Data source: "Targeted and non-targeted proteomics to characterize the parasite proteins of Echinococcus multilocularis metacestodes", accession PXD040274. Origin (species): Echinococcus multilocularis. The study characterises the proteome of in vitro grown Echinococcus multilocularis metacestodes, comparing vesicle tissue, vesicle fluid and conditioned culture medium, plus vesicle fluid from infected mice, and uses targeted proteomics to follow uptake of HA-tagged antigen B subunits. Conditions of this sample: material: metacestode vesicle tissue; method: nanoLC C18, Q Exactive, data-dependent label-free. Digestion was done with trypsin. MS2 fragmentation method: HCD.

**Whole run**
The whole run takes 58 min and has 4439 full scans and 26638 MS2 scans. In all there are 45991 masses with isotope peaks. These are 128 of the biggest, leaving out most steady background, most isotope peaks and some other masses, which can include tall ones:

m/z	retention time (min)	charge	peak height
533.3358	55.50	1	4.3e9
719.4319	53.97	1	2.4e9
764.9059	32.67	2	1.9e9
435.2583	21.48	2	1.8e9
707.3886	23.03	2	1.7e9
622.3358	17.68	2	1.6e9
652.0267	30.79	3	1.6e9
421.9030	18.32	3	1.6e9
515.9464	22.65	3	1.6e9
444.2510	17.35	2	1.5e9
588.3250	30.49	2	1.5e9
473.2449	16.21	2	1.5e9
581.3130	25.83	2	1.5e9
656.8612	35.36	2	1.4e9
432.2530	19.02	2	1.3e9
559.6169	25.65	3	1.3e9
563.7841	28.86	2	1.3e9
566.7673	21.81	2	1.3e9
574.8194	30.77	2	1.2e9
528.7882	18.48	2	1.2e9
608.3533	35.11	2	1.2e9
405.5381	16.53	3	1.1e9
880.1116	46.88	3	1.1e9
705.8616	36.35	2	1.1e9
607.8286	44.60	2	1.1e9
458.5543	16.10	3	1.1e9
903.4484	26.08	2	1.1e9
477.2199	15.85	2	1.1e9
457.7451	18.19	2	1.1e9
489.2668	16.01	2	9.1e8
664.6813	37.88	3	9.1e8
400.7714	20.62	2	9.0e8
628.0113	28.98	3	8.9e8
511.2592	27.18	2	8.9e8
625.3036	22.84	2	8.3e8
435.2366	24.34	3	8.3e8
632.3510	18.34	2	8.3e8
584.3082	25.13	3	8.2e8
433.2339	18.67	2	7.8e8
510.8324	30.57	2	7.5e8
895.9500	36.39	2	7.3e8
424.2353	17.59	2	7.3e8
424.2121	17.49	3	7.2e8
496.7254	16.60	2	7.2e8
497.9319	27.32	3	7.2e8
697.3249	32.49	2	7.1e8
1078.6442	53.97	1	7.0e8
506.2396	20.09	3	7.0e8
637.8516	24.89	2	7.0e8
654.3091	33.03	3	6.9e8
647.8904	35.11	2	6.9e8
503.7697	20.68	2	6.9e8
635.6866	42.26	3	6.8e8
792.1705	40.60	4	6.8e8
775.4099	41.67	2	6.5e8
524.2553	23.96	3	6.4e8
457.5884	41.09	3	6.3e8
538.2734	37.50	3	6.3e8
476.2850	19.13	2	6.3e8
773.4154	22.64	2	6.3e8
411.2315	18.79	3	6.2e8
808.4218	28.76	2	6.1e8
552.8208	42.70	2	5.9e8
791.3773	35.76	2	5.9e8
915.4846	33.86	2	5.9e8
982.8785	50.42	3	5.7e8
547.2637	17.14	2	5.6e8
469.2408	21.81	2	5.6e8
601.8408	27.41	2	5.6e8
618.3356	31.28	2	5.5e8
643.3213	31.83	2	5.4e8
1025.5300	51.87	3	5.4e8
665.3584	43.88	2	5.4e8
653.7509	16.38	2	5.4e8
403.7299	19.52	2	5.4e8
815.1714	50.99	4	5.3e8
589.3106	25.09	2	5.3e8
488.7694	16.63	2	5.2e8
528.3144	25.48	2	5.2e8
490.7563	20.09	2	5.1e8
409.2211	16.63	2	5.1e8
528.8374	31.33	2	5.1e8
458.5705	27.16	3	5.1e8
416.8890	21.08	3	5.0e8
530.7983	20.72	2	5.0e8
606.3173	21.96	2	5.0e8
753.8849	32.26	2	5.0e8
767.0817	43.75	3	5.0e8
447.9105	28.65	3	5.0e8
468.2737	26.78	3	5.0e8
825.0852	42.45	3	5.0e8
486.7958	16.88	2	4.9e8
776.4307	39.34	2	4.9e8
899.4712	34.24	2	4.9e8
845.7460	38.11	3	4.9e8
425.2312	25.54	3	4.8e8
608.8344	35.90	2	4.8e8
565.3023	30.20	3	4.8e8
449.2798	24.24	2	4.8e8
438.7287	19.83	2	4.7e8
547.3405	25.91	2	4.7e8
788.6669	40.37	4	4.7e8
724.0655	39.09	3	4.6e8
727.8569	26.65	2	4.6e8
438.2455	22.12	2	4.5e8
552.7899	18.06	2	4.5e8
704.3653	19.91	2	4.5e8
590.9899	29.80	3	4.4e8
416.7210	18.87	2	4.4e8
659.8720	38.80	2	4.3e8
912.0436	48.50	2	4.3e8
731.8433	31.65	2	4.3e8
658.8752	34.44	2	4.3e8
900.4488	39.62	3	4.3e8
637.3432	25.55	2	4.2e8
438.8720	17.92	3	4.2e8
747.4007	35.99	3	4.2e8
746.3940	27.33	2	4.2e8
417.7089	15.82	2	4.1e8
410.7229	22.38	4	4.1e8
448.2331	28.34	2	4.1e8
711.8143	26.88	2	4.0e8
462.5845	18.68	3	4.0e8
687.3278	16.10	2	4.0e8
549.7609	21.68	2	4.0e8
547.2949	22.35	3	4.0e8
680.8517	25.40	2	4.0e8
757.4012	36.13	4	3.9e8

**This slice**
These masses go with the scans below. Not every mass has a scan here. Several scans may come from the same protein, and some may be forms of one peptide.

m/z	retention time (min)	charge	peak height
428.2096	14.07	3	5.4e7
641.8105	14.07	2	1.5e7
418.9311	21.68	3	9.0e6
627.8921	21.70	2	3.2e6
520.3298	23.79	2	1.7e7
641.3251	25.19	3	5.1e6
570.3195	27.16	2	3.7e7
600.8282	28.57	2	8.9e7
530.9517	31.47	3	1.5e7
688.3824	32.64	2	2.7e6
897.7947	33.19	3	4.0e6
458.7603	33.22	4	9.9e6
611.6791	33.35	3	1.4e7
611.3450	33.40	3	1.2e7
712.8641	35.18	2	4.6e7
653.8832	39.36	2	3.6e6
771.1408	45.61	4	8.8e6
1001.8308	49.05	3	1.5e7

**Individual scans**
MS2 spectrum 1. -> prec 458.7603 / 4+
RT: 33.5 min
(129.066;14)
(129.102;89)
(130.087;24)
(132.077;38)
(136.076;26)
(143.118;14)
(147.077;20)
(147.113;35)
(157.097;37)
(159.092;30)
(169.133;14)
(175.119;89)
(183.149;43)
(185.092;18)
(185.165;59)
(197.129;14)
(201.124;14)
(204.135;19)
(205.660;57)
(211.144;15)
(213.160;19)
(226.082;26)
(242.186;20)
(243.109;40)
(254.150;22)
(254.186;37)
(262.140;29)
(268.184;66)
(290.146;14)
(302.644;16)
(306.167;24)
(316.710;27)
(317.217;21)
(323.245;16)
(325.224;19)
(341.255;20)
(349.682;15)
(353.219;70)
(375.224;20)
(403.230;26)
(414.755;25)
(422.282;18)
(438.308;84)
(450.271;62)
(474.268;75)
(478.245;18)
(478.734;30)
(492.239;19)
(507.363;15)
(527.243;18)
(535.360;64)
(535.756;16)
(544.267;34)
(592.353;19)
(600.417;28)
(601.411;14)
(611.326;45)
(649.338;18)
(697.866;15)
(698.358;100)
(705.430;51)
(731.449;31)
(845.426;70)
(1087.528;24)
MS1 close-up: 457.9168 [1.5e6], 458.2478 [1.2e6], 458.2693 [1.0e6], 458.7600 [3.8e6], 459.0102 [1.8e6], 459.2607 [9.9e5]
Marked peaks: y1+ +R 175.12, y2+ +D 290.15, y3+ +L 403.23, y4+ +A 474.27, y5+ +H 611.33, y5++ 306.17, y6+ +S 698.36, y6++ 349.68, y7+ +F 845.43, y9+ +NQ 1087.53, y9++ 544.27, y11++ +PI 649.34, y12++ +P 697.87, b2+ +LK 242.19, b3+ +V 341.26, b4+ +P 438.31, b5+ +P 535.36, b5++ 268.18, b6++ +P 316.71, y8-H2O++ 478.25, y8-NH3++ 478.73, y9-NH3++ 535.76, b3-H2O+ 323.25, b4-NH3++ 211.14, a5+ 507.36, int VP-CO 169.13, int VP 197.13, int NQ 243.11, int KVP 325.22
Putative IDs:
#1 LKVPPPINQFSHALDR	0.99
Protein: 60S ribosomal protein L7a (EmuJ_000887400, A0A068YD67)

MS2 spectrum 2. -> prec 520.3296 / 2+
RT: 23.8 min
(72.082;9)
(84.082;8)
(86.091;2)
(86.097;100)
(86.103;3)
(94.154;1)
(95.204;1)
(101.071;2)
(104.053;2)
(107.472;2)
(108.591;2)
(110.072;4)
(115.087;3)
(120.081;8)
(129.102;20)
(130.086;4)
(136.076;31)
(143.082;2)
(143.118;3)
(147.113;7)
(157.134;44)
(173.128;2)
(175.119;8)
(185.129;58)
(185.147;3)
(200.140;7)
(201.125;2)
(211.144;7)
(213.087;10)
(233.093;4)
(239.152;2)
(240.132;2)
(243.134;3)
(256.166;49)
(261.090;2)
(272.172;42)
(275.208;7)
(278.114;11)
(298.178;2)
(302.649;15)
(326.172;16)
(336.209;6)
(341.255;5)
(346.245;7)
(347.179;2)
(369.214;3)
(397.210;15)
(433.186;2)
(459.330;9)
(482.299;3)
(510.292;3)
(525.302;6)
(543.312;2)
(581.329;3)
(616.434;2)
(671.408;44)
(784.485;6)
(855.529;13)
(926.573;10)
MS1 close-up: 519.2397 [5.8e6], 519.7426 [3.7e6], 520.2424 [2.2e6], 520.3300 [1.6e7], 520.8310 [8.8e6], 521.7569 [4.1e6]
Marked peaks: y1+ +K 147.11, y2+ +K 275.21, y3+ +A 346.25, y4+ +I 459.33, y6+ +PD 671.41, y6++ 336.21, y7+ +L 784.49, y8+ +A 855.53, y9+ +A 926.57, b2+ +IA 185.13, b3+ +A 256.17, b6+ +LPD 581.33, y1-H2O+ 129.10, y1-NH3+ 130.09, a2+ 157.13, int AA-CO 115.09, int AA 143.08, int AK 200.14, int LP 211.14, int PD 213.09, int LPD 326.17, int ALPD 397.21, int PDIAK 525.30, imm(K-NH3) 84.08, imm(L/I) 86.10
Putative IDs:
#1 IAALPDIAKK	0.99
Protein: 60S ribosomal protein L7a (EmuJ_000887400, A0A068YD67)

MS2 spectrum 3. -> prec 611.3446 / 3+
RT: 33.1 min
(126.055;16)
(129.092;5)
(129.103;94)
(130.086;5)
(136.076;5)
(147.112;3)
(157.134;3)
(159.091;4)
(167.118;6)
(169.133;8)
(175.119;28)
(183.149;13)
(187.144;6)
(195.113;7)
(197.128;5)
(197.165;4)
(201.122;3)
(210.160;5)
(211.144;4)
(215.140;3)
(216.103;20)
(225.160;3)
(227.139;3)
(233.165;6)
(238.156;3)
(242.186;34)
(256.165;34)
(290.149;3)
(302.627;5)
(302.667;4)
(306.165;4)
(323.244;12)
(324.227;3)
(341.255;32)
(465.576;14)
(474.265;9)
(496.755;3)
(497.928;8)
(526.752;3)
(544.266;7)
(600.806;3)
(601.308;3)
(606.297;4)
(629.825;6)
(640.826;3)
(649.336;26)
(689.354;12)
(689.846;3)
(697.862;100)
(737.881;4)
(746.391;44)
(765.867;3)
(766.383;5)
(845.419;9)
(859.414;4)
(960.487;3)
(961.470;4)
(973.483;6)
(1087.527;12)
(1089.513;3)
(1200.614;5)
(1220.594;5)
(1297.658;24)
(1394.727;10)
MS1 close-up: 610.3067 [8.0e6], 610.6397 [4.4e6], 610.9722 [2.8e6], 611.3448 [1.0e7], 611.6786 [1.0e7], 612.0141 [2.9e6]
The same neutral mass as scan 1, in a different charge state and at about the same time. Shared peaks include that scan's y2+, y4+, y5++, y7+, y9+, y9++, y11++ and y12++.
Marked peaks: y1+ +R 175.12, y2+ +D 290.15, y4+ +AL 474.27, y5++ +H 306.17, y7+ +FS 845.42, y8+ +Q 973.48, y9+ +N 1087.53, y9++ 544.27, y10+ +I 1200.61, y10++ 600.81, y11+ +P 1297.66, y11++ 649.34, y12+ +P 1394.73, y12++ 697.86, y13++ +P 746.39, y13+++ 497.93, b2+ +LK 242.19, b3+ +V 341.26, y11-NH3++ 640.83, y12-NH3++ 689.35, y13-NH3++ 737.88, b2-NH3+ 225.16, b3-H2O+ 323.24, b3-NH3+ 324.23, b4-NH3++ 211.14, int PP-CO 167.12, int VP-CO 169.13, int PP 195.11, int VP 197.13, y10++ isotope 601.31
Putative IDs:
#1 LKVPPPINQFSHALDR	0.99
Protein: 60S ribosomal protein L7a (EmuJ_000887400, A0A068YD67)

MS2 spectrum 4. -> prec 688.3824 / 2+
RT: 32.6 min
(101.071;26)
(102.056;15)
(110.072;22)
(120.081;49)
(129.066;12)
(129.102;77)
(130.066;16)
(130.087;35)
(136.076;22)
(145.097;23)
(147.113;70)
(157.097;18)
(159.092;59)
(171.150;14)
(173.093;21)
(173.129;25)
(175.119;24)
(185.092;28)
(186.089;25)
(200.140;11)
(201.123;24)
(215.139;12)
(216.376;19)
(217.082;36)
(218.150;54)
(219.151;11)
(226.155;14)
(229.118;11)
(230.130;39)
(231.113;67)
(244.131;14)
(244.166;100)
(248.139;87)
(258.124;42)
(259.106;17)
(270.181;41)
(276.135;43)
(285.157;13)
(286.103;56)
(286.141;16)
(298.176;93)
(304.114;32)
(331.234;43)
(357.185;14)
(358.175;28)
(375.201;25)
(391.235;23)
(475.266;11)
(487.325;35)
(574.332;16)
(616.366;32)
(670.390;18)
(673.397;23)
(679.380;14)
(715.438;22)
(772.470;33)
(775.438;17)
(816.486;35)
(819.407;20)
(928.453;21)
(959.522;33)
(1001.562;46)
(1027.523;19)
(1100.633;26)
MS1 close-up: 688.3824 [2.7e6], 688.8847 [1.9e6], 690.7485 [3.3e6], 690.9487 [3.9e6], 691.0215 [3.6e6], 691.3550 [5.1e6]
Marked peaks: y1+ +K 147.11, y2+ +A 218.15, y3+ +L 331.23, y5+ +GV 487.33, y6+ +E 616.37, y7+ +V 715.44, y8+ +T 816.49, y10+ +GQ 1001.56, y11+ +V 1100.63, b2+ +QF 276.14, b3+ +V 375.20, y1-H2O+ 129.10, y1-NH3+ 130.09, y2-H2O+ 200.14, y2-NH3+ 201.12, b2-H2O+ 258.12, b2-NH3+ 259.11, b3-NH3+ 358.18, b9-H2O+ 928.45, b10-H2O+ 1027.52, a1+ 101.07, a2+ 248.14, p-H2O++ 679.38, int GVL 270.18, int VGQ 285.16, int VEG 286.14, imm(E) 102.06, imm(F) 120.08
Putative IDs:
#1 QFVGQTVEGVLAK	0.99
Protein: Acetyl coenzyme A acetyltransferase cytosolic (EmuJ_000976900, A0A068YIR7)

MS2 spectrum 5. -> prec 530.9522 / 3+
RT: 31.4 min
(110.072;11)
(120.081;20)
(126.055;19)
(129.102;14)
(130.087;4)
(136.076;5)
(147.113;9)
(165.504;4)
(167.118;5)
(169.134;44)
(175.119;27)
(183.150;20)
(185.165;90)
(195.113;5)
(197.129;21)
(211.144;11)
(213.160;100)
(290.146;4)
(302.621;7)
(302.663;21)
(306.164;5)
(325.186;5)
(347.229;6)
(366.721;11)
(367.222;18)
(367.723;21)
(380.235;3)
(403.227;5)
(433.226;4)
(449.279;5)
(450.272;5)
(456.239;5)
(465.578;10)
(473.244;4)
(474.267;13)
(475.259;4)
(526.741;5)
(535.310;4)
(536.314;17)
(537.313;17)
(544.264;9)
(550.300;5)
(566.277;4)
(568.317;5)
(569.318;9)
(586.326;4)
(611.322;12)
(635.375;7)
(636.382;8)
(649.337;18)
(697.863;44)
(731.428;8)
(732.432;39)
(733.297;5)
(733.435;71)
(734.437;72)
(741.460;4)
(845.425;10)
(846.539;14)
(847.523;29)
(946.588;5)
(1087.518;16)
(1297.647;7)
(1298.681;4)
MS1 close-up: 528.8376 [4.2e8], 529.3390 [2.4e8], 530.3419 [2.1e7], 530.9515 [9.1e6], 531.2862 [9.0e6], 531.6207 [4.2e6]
Relative to scan 3, this peptide measures about 241.18 Da lighter. Recurring here: scan 3's y4+, y5++, y7+, y9+, y9++, y11+, y11++ and y12++.
Marked peaks: y1+ +R 175.12, y2+ +D 290.15, y3+ +L 403.23, y4+ +A 474.27, y5+ +H 611.32, y5++ 306.16, y7+ +FS 845.43, y9+ +NQ 1087.52, y9++ 544.26, y11+ +PI 1297.65, y11++ 649.34, y11+++ 433.23, y12++ +P 697.86, y12+++ 465.58, b2+ +VP 197.13, a2+ 169.13, int PIN 325.19, int PPINQ 550.30, imm(H) 110.07, imm(F) 120.08
Putative IDs:
#1 VPPPINQFSHALDR	0.99
Protein: 60S ribosomal protein L7a (EmuJ_000887400, A0A068YD67)

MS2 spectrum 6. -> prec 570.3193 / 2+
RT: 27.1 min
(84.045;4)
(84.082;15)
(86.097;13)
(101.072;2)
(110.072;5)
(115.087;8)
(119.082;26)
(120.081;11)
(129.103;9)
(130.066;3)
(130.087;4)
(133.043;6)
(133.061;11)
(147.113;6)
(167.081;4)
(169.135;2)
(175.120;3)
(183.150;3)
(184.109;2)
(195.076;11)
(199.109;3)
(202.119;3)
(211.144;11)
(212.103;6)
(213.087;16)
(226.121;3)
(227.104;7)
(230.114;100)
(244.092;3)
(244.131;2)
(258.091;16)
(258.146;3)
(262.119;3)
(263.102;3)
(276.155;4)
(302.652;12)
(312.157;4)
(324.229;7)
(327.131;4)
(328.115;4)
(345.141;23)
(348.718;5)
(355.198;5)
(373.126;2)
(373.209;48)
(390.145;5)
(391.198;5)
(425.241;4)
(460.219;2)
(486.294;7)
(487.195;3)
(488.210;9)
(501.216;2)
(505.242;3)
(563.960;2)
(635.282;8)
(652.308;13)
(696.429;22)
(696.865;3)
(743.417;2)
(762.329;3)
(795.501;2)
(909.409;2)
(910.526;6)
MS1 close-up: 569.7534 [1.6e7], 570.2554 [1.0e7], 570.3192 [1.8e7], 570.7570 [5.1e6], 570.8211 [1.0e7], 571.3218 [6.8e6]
Marked peaks: y1+ +K 147.11, y2+ +E 276.16, y3+ +P 373.21, y4+ +L 486.29, y6+ +PL 696.43, y6++ 348.72, y7+ +V 795.50, y8+ +D 910.53, b2+ +TQ 230.11, b3+ +D 345.14, y1-H2O+ 129.10, y1-NH3+ 130.09, y2-H2O+ 258.15, y3-H2O+ 355.20, b2-H2O+ 212.10, b2-NH3+ 213.09, b3-H2O+ 327.13, b3-NH3+ 328.12, a2+ 202.12, int PL-CO 183.15, int PE-CO 199.11, int PL 211.14, int PE 227.10, int QD 244.09, int DVP 312.16, int PLL 324.23, int DVPL 425.24, imm(E-H2O) 84.05, imm(K-NH3) 84.08, imm(L/I) 86.10, imm(Q) 101.07
Putative IDs:
#1 TQDVPLLPEK	0.99
Protein: 60S ribosomal protein L7a (EmuJ_000887400, A0A068YD67)

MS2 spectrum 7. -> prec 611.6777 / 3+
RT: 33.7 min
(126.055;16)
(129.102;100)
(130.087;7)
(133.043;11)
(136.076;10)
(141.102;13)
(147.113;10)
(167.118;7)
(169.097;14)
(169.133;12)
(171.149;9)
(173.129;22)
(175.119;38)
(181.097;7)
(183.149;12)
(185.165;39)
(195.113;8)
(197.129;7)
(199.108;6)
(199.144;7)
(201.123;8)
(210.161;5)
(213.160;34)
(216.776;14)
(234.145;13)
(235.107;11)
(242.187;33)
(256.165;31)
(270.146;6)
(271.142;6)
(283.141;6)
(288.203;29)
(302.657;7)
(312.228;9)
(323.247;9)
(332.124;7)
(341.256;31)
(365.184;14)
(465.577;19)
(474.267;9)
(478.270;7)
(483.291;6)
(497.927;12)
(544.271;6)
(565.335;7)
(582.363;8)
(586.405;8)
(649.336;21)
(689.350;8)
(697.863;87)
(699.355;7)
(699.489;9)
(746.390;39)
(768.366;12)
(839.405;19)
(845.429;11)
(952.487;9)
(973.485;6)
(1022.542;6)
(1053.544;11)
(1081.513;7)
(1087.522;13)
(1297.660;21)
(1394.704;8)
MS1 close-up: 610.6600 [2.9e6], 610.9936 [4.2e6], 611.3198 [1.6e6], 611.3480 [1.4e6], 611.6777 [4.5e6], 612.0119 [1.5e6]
Marked peaks: y1+ +R 175.12, y4+ +ALD 474.27, y7+ +FSH 845.43, y8+ +Q 973.49, y9+ +N 1087.52, y9++ 544.27, y11+ +PI 1297.66, y11++ 649.34, y12+ +P 1394.70, y12++ 697.86, y13++ +P 746.39, y13+++ 497.93, b2+ +LK 242.19, b3+ +V 341.26, y12-NH3++ 689.35, b3-H2O+ 323.25
Putative IDs:
#1 LKVPPPINQFSHALDR via the M+1 peak	0.99
Protein: 60S ribosomal protein L7a (EmuJ_000887400, A0A068YD67)

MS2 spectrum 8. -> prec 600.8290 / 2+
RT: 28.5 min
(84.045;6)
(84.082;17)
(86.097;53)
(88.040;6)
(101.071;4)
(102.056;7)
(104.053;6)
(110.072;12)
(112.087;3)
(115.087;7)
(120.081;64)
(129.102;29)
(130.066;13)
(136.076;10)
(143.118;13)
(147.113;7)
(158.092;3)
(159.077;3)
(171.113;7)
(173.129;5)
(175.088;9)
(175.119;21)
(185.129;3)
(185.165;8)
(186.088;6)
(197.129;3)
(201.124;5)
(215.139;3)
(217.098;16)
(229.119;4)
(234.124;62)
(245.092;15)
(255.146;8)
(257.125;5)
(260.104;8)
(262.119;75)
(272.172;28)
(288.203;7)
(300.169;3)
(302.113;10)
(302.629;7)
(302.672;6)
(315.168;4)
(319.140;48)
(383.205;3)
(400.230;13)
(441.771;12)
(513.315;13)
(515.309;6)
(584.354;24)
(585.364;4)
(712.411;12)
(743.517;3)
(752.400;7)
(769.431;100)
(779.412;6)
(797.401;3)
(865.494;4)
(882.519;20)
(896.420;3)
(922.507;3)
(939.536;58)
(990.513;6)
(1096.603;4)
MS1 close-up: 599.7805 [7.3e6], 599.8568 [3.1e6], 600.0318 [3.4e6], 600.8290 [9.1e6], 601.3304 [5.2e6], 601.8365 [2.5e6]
Marked peaks: y1+ +R 175.12, y2+ +P 272.17, y3+ +Q 400.23, y4+ +I 513.32, y5+ +A 584.35, y6+ +Q 712.41, y7+ +G 769.43, y8+ +I 882.52, y9+ +G 939.54, b2+ +NF 262.12, b3+ +G 319.14, y1-NH3+ 158.09, y2-NH3+ 255.15, y3-NH3+ 383.21, y7-NH3+ 752.40, y8-NH3+ 865.49, y9-NH3+ 922.51, b2-NH3+ 245.09, b3-NH3+ 302.11, a2+ 234.12, int GI-CO 143.12, int GI 171.11, int AI 185.13, int GQ 186.09, int GQA 257.13, imm(Q-NH3) 84.05, imm(L/I) 86.10, imm(Q) 101.07, imm(R-NH3) 112.09, imm(F) 120.08
Putative IDs:
#1 NFGIGQAIQPR	0.99
Protein: 60S ribosomal protein L7a (EmuJ_000887400, A0A068YD67)

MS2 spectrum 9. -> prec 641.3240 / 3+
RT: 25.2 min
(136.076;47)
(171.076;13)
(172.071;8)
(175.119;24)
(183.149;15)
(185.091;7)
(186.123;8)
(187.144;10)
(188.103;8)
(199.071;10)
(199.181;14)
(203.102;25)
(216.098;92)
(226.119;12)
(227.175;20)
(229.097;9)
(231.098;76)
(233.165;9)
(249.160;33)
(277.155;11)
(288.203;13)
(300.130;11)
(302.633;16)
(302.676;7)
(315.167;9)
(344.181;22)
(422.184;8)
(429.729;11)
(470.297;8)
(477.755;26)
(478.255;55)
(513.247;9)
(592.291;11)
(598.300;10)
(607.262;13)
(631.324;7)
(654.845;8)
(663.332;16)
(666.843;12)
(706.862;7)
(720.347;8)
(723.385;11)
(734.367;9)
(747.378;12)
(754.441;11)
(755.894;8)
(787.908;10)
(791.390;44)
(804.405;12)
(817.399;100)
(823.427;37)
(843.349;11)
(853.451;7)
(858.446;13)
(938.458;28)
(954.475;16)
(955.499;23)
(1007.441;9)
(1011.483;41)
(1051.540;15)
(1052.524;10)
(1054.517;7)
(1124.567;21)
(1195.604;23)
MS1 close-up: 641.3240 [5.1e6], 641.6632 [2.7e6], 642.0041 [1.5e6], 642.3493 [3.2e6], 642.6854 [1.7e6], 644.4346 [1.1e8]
Marked peaks: y1+ +R 175.12, y6+ 607.26, y7+ +I 720.35, y8+ +P 817.40, y10+ +GH 1011.48, y11+ +L 1124.57, y12+ +A 1195.60, y12++ 598.30, y13++ +I 654.85, y16++ +GGA 747.38, y17++ +N 804.41, b2+ +TN 216.10, b3+ +V 315.17, b2-NH3+ 199.07, a2+ 188.10, int NGGA 300.13
Putative IDs:
#1 TNVNGGAIALGHPIGC[Carbamidomethyl]SGAR	0.90
Protein: Acetyl coenzyme A acetyltransferase cytosolic (EmuJ_000976900, A0A068YIR7)

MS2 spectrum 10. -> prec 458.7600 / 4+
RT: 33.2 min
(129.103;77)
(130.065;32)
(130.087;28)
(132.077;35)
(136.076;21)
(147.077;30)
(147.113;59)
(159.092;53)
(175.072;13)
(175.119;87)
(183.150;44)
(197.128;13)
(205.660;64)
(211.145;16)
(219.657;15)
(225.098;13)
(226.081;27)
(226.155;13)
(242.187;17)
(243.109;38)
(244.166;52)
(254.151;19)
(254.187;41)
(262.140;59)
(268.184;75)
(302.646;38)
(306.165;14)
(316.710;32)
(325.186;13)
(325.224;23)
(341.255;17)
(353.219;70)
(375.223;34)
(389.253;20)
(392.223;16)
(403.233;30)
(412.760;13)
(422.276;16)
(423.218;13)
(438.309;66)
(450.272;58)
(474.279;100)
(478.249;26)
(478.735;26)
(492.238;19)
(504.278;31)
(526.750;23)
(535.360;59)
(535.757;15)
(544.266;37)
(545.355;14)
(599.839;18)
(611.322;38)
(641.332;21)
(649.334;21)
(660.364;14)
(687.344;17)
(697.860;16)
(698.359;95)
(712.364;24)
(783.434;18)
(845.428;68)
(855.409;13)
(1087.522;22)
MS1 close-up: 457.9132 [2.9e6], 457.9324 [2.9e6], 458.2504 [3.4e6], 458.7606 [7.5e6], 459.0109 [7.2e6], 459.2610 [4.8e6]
Same neutral mass as scan 3, at another charge and at about the same time. The peaks in common include scan 3's b3+, y1+, y5++, y7+, y9+, y9++, y11++ and y12++.
Marked peaks: y1+ +R 175.12, y3+ +LD 403.23, y5+ +HA 611.32, y5++ 306.17, y6+ +S 698.36, y7+ +F 845.43, y7++ 423.22, y9+ +NQ 1087.52, y9++ 544.27, y11++ +PI 649.33, y12++ +P 697.86, b2+ +LK 242.19, b3+ +V 341.26, b4+ +P 438.31, b4++ 219.66, b5+ +P 535.36, b5++ 268.18, b6++ +P 316.71, y8-H2O++ 478.25, y8-NH3++ 478.74, y9-NH3++ 535.76, b4-NH3++ 211.15, int PIN 325.19, int KVP 325.22, int KVPP 422.28, int PINQFS 687.34
Putative IDs:
#1 LKVPPPINQFSHALDR	0.99
Protein: 60S ribosomal protein L7a (EmuJ_000887400, A0A068YD67)

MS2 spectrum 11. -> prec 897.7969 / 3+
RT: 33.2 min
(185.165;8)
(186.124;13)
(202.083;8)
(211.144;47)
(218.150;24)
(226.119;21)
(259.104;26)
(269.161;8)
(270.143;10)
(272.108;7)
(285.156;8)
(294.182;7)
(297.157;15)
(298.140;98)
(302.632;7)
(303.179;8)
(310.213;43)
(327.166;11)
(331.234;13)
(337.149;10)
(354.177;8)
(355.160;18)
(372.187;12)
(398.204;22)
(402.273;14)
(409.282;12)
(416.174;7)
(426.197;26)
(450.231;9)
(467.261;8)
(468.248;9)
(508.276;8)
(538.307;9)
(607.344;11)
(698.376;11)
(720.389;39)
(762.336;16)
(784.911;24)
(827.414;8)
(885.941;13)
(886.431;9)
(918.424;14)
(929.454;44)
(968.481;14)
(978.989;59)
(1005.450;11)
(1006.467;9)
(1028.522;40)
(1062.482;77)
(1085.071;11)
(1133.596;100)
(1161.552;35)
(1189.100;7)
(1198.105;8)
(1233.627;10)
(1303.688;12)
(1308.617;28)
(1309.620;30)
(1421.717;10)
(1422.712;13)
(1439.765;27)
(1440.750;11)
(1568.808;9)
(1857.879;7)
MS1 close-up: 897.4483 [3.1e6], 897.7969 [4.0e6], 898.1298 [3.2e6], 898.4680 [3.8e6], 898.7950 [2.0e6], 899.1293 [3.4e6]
Marked peaks: y2+ +AK 218.15, y3+ +L 331.23, y4+ +A 402.27, y13+ 1439.77, y13++ 720.39, y14+ +E 1568.81, y14++ 784.91, y16++ +SD 885.94, y17+ +S 1857.88, y17++ 929.45, y18++ +V 978.99, y19++ +V 1028.52, y20++ +L 1085.07, y21++ +P 1133.60, y22++ +E 1198.11, y23++ +A 1233.63, b3+ +GAP 226.12, b4+ +A 297.16, b5+ +E 426.20, y22-H2O++ 1189.10, a4+ 269.16, a5+ 398.20, int PL 211.14, int PAE 298.14, int PLV 310.21, int PQT 327.17, int PLVV 409.28, int PAEPL 508.28, int PAEPLV 607.34
Putative IDs:
#1 GAPAEPLVVSSDEPPRPQTTMEALAK	0.99
Protein: Acetyl coenzyme A acetyltransferase cytosolic (EmuJ_000976900, A0A068YIR7)
Probable co-eluting peptide: SNGLLFVGSGVSGGEEGAR (2+), giving b2+ 202.08, b3+ 259.10, y3+ 303.18, b4+ 372.19, y8+ 762.34, y10+ 918.42, y12+ 1062.48, y13+ 1161.55, y14+ 1308.62

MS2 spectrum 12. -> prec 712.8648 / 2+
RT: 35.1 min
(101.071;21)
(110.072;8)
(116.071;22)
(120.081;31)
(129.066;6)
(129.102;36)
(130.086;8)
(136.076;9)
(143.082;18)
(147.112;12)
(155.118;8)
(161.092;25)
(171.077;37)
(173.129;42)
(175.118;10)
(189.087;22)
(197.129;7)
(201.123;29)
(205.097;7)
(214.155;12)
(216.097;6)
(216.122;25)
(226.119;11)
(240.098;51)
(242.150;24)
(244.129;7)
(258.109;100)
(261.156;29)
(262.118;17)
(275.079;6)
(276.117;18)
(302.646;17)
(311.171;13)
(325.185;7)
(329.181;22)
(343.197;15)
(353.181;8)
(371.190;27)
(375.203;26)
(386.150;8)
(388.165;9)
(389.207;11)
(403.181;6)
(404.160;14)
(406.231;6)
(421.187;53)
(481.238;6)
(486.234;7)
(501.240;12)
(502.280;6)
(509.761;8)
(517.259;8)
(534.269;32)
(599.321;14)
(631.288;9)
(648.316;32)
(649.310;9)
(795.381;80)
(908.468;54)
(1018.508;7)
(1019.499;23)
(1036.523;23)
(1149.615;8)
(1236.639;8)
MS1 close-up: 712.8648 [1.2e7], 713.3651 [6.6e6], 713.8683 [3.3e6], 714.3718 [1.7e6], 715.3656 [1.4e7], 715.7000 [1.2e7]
Marked peaks: y1+ +K 147.11, y2+ +N 261.16, y3+ +C[Carbamidomethyl] 421.19, y4+ +L 534.27, y5+ +N 648.32, y6+ +F 795.38, y7+ +I 908.47, y8+ +Q 1036.52, y9+ +L 1149.62, y10+ +S 1236.64, b2+ +ST 189.09, b3+ +S 276.12, b4+ +L 389.21, b5+ +Q 517.26, y1-H2O+ 129.10, y1-NH3+ 130.09, y2-NH3+ 244.13, y3-NH3+ 404.16, y5-NH3+ 631.29, y8-NH3+ 1019.50, b2-H2O+ 171.08, b3-H2O+ 258.11, b4-H2O+ 371.19, a2+ 161.09, int SL-CO 173.13, int SL 201.12, int LQ-CO 214.16, int LQ 242.15, int FN 262.12, int C[Carbamidomethyl]N 275.08, int SLQ-H2O 311.17, int SLQ 329.18, int IFN 375.20, int NLC[Carbamidomethyl] 388.17, imm(Q) 101.07, imm(F) 120.08
Putative IDs:
#1 STSLQIFNLC[Carbamidomethyl]NK	0.99
Protein: 60S ribosomal protein L7a (EmuJ_000887400, A0A068YD67)

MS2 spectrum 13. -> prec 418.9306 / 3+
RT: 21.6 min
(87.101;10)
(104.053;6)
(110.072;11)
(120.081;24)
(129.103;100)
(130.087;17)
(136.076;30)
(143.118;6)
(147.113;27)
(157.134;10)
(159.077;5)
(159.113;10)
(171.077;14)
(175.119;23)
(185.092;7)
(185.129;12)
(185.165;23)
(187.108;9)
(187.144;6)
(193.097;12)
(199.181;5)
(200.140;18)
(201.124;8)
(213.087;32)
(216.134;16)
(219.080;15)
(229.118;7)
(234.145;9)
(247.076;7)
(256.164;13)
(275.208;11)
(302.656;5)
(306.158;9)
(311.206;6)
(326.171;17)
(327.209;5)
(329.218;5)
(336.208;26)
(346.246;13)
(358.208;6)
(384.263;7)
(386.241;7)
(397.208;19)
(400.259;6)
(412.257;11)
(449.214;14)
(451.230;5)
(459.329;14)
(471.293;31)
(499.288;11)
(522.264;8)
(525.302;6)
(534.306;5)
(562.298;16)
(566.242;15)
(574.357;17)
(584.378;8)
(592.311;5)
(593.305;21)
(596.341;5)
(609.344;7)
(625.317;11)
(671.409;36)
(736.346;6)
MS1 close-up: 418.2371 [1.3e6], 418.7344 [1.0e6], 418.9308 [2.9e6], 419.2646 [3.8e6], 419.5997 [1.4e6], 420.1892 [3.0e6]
Against scan 2, the neutral mass is about 215.13 Da heavier. The peaks in common include that scan's y1+, y2+, y3+, y4+, y6+ and y6++. Moved by the same mass: scan 2's b2+ to 400.26 (b4+ here), b3+ to 471.29 (b5+ here).
Marked peaks: y1+ +K 147.11, y2+ +K 275.21, y3+ +A 346.25, y4+ +I 459.33, y5+ +D 574.36, y6+ +P 671.41, y6++ 336.21, b2+ +SK 216.13, b3+ +I 329.22, b4+ +A 400.26, b5+ +A 471.29, b6+ +L 584.38, y1-H2O+ 129.10, y1-NH3+ 130.09, b3-H2O+ 311.21, int IAA 256.16, int LPD 326.17, int KIAA 384.26, int ALPD 397.21, int PDIAK 525.30
Putative IDs:
#1 SKIAALPDIAKK	0.99
Protein: 60S ribosomal protein L7a (EmuJ_000887400, A0A068YD67)

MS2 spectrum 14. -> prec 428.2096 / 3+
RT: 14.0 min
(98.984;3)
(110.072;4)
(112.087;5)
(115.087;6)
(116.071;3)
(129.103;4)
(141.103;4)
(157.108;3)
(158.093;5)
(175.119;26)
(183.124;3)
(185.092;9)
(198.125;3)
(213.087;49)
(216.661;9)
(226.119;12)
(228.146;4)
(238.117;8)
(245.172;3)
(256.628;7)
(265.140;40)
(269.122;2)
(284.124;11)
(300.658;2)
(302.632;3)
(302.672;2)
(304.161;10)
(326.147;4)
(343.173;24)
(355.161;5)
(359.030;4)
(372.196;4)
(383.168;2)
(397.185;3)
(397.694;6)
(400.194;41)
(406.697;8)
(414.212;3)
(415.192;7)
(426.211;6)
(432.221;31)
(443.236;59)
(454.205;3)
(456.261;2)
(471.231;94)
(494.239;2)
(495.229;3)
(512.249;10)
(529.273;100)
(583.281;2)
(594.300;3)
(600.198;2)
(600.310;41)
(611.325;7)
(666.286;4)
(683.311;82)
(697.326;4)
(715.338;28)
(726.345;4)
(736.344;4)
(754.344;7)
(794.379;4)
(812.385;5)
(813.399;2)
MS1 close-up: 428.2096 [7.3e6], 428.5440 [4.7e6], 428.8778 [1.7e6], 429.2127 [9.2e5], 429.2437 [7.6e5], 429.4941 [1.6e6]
Marked peaks: y1+ +R 175.12, y2+ +E 304.16, y3+ +Q 432.22, y4+ +P 529.27, y4++ 265.14, y5+ +A 600.31, y5++ 300.66, y6+ +D 715.34, y7+ +P 812.39, y7++ 406.70, b2+ +RA 228.15, b3+ +D 343.17, b4+ +G 400.19, b5+ +A 471.23, b7+ +PD 683.31, b8+ +A 754.34, y1-H2O+ 157.11, y1-NH3+ 158.09, y3-H2O+ 414.21, y3-NH3+ 415.19, y4-NH3+ 512.25, y4-NH3++ 256.63, y5-NH3+ 583.28, y6-H2O+ 697.33, y7-H2O+ 794.38, y7-H2O++ 397.69, b3-NH3+ 326.15, b4-NH3+ 383.17, b5-NH3+ 454.21, b7-NH3+ 666.29, b8-H2O+ 736.34, a4+ 372.20, a5+ 443.24, int PD-CO 185.09, int PQ-CO 198.13, int PD 213.09, int PQ 226.12, int APD 284.12, int PQE 355.16, imm(R-NH3) 112.09
Putative IDs:
#1 RADGAPDAPQER	0.99
Protein: 60S ribosomal protein L7a (EmuJ_000887400, A0A068YD67)

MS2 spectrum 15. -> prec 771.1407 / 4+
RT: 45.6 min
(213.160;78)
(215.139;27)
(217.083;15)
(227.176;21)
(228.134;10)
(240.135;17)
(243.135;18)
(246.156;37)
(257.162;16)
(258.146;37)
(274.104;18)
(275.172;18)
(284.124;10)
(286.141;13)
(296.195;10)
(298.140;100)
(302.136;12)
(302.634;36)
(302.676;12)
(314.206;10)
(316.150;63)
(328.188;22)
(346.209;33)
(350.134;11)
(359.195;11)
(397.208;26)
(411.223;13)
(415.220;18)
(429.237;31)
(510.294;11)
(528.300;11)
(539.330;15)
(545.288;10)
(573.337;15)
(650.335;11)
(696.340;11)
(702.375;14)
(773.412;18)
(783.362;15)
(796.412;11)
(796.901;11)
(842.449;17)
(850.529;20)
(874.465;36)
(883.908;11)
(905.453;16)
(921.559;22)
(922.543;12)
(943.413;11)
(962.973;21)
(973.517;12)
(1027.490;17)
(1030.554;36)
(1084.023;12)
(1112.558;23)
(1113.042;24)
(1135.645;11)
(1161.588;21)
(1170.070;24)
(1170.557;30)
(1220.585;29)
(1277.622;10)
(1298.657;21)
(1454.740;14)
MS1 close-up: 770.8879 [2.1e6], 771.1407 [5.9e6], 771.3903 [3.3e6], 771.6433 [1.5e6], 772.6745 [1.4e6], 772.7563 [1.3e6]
Marked peaks: y2+ +QK 275.17, y3+ +A 346.21, y5+ +NI 573.34, y6+ +E 702.38, y7+ +A 773.41, y8+ +T 874.47, y9+ +V 973.52, y10+ +G 1030.55, y11+ +M 1161.59, y12+ +H 1298.66, y14+ +GV 1454.74, y15++ +H 796.41, y17++ +AF 905.45, y18++ +D 962.97, y19++ +E 1027.49, y20++ +L 1084.02, y21++ +G 1112.56, y22++ +D 1170.07, y23++ +T 1220.59, b2+ +LV 213.16, b3+ +D 328.19, b4+ +S 415.22, b5+ +L 528.30, y2-H2O+ 257.16, y2-NH3+ 258.15, b4-H2O+ 397.21, b5-H2O+ 510.29, int LT 215.14, int TD 217.08, int LL 227.18, int NI 228.13, int LE 243.14, int TDG 274.10, int VDS-H2O 284.12, int DGL 286.14, int SLL-H2O 296.20, int DSL-H2O 298.14, int VDS 302.14, int SLL 314.21, int DSL 316.15, int DSLL 429.24
Putative IDs:
#1 LVDSLLTDGLEDAFHGVHMGVTAENIAQK via the M+1 peak	0.99
Protein: Acetyl coenzyme A acetyltransferase cytosolic (EmuJ_000976900, A0A068YIR7)

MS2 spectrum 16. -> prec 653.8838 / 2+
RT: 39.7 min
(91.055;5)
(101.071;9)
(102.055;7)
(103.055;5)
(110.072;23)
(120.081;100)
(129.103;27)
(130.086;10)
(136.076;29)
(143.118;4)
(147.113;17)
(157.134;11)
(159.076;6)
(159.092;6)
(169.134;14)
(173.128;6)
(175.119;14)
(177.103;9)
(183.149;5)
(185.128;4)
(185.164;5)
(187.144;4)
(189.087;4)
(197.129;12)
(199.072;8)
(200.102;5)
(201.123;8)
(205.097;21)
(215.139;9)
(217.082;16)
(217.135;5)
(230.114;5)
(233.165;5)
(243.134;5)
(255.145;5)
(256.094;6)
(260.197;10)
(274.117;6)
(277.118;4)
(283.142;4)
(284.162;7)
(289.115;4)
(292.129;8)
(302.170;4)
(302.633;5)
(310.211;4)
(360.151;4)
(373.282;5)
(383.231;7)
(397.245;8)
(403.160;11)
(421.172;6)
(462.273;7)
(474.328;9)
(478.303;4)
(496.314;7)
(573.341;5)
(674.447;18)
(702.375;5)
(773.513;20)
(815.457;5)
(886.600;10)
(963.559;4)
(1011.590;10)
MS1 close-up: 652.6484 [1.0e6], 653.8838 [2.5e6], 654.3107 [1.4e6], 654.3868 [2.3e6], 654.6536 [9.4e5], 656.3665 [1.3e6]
Marked peaks: y1+ +K 147.11, y2+ +L 260.20, y3+ +I 373.28, y4+ +T 474.33, y6+ +SI 674.45, y7+ +V 773.51, y8+ +I 886.60, b2+ +FG 205.10, b3+ +S 292.13, b4+ +E 421.17, y1-H2O+ 129.10, y1-NH3+ 130.09, b3-H2O+ 274.12, b4-H2O+ 403.16, a2+ 177.10, int SI-CO 173.13, int IT-CO 187.14, int SE-CO 189.09, int IT-H2O 197.13, int SE-H2O 199.07, int SI 201.12, int IT 215.14, int SE 217.08, int EI 243.13, int SIT-H2O 284.16, int SIT 302.17, imm(E) 102.06, imm(F) 120.08
Putative IDs:
#1 FGSEIVSITILK	0.99
Protein: Acetyl coenzyme A acetyltransferase cytosolic (EmuJ_000976900, A0A068YIR7)

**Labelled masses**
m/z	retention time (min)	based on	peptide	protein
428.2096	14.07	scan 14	RADGAPDAPQER	60S ribosomal protein L7a (A0A068YD67)
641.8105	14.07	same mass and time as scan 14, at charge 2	RADGAPDAPQER	60S ribosomal protein L7a (A0A068YD67)
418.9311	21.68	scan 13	SKIAALPDIAKK	60S ribosomal protein L7a (A0A068YD67)
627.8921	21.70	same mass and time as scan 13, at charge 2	SKIAALPDIAKK	60S ribosomal protein L7a (A0A068YD67)
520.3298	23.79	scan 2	IAALPDIAKK	60S ribosomal protein L7a (A0A068YD67)
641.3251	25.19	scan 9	TNVNGGAIALGHPIGC[Carbamidomethyl]SGAR	Acetyl coenzyme A acetyltransferase cytosolic (A0A068YIR7)
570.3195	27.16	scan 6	TQDVPLLPEK	60S ribosomal protein L7a (A0A068YD67)
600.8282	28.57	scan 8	NFGIGQAIQPR	60S ribosomal protein L7a (A0A068YD67)
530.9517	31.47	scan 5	VPPPINQFSHALDR	60S ribosomal protein L7a (A0A068YD67)
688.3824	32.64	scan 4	QFVGQTVEGVLAK	Acetyl coenzyme A acetyltransferase cytosolic (A0A068YIR7)
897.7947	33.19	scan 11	GAPAEPLVVSSDEPPRPQTTMEALAK	Acetyl coenzyme A acetyltransferase cytosolic (A0A068YIR7)
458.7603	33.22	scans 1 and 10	LKVPPPINQFSHALDR	60S ribosomal protein L7a (A0A068YD67)
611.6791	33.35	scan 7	LKVPPPINQFSHALDR via the M+1 peak	60S ribosomal protein L7a (A0A068YD67)
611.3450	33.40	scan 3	LKVPPPINQFSHALDR	60S ribosomal protein L7a (A0A068YD67)
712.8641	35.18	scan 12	STSLQIFNLC[Carbamidomethyl]NK	60S ribosomal protein L7a (A0A068YD67)
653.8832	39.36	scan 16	FGSEIVSITILK	Acetyl coenzyme A acetyltransferase cytosolic (A0A068YIR7)
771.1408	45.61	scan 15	LVDSLLTDGLEDAFHGVHMGVTAENIAQK via the M+1 peak	Acetyl coenzyme A acetyltransferase cytosolic (A0A068YIR7)
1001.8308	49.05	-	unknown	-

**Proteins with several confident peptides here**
- Scans 1, 2, 3, 5, 6, 7, 8, 10, 12, 13 and 14: 8 peptides of 60S ribosomal protein L7a (EmuJ_000887400, A0A068YD67). These scans cover residues 19-28, 36-47, 69-79, 105-132 and 152-163 of its 297 residues.
- Scans 4, 9, 11, 15 and 16: 5 peptides of Acetyl coenzyme A acetyltransferase cytosolic (EmuJ_000976900, A0A068YIR7). These scans cover residues 50-62, 165-193, 221-232, 237-262 and 376-395 of its 465 residues.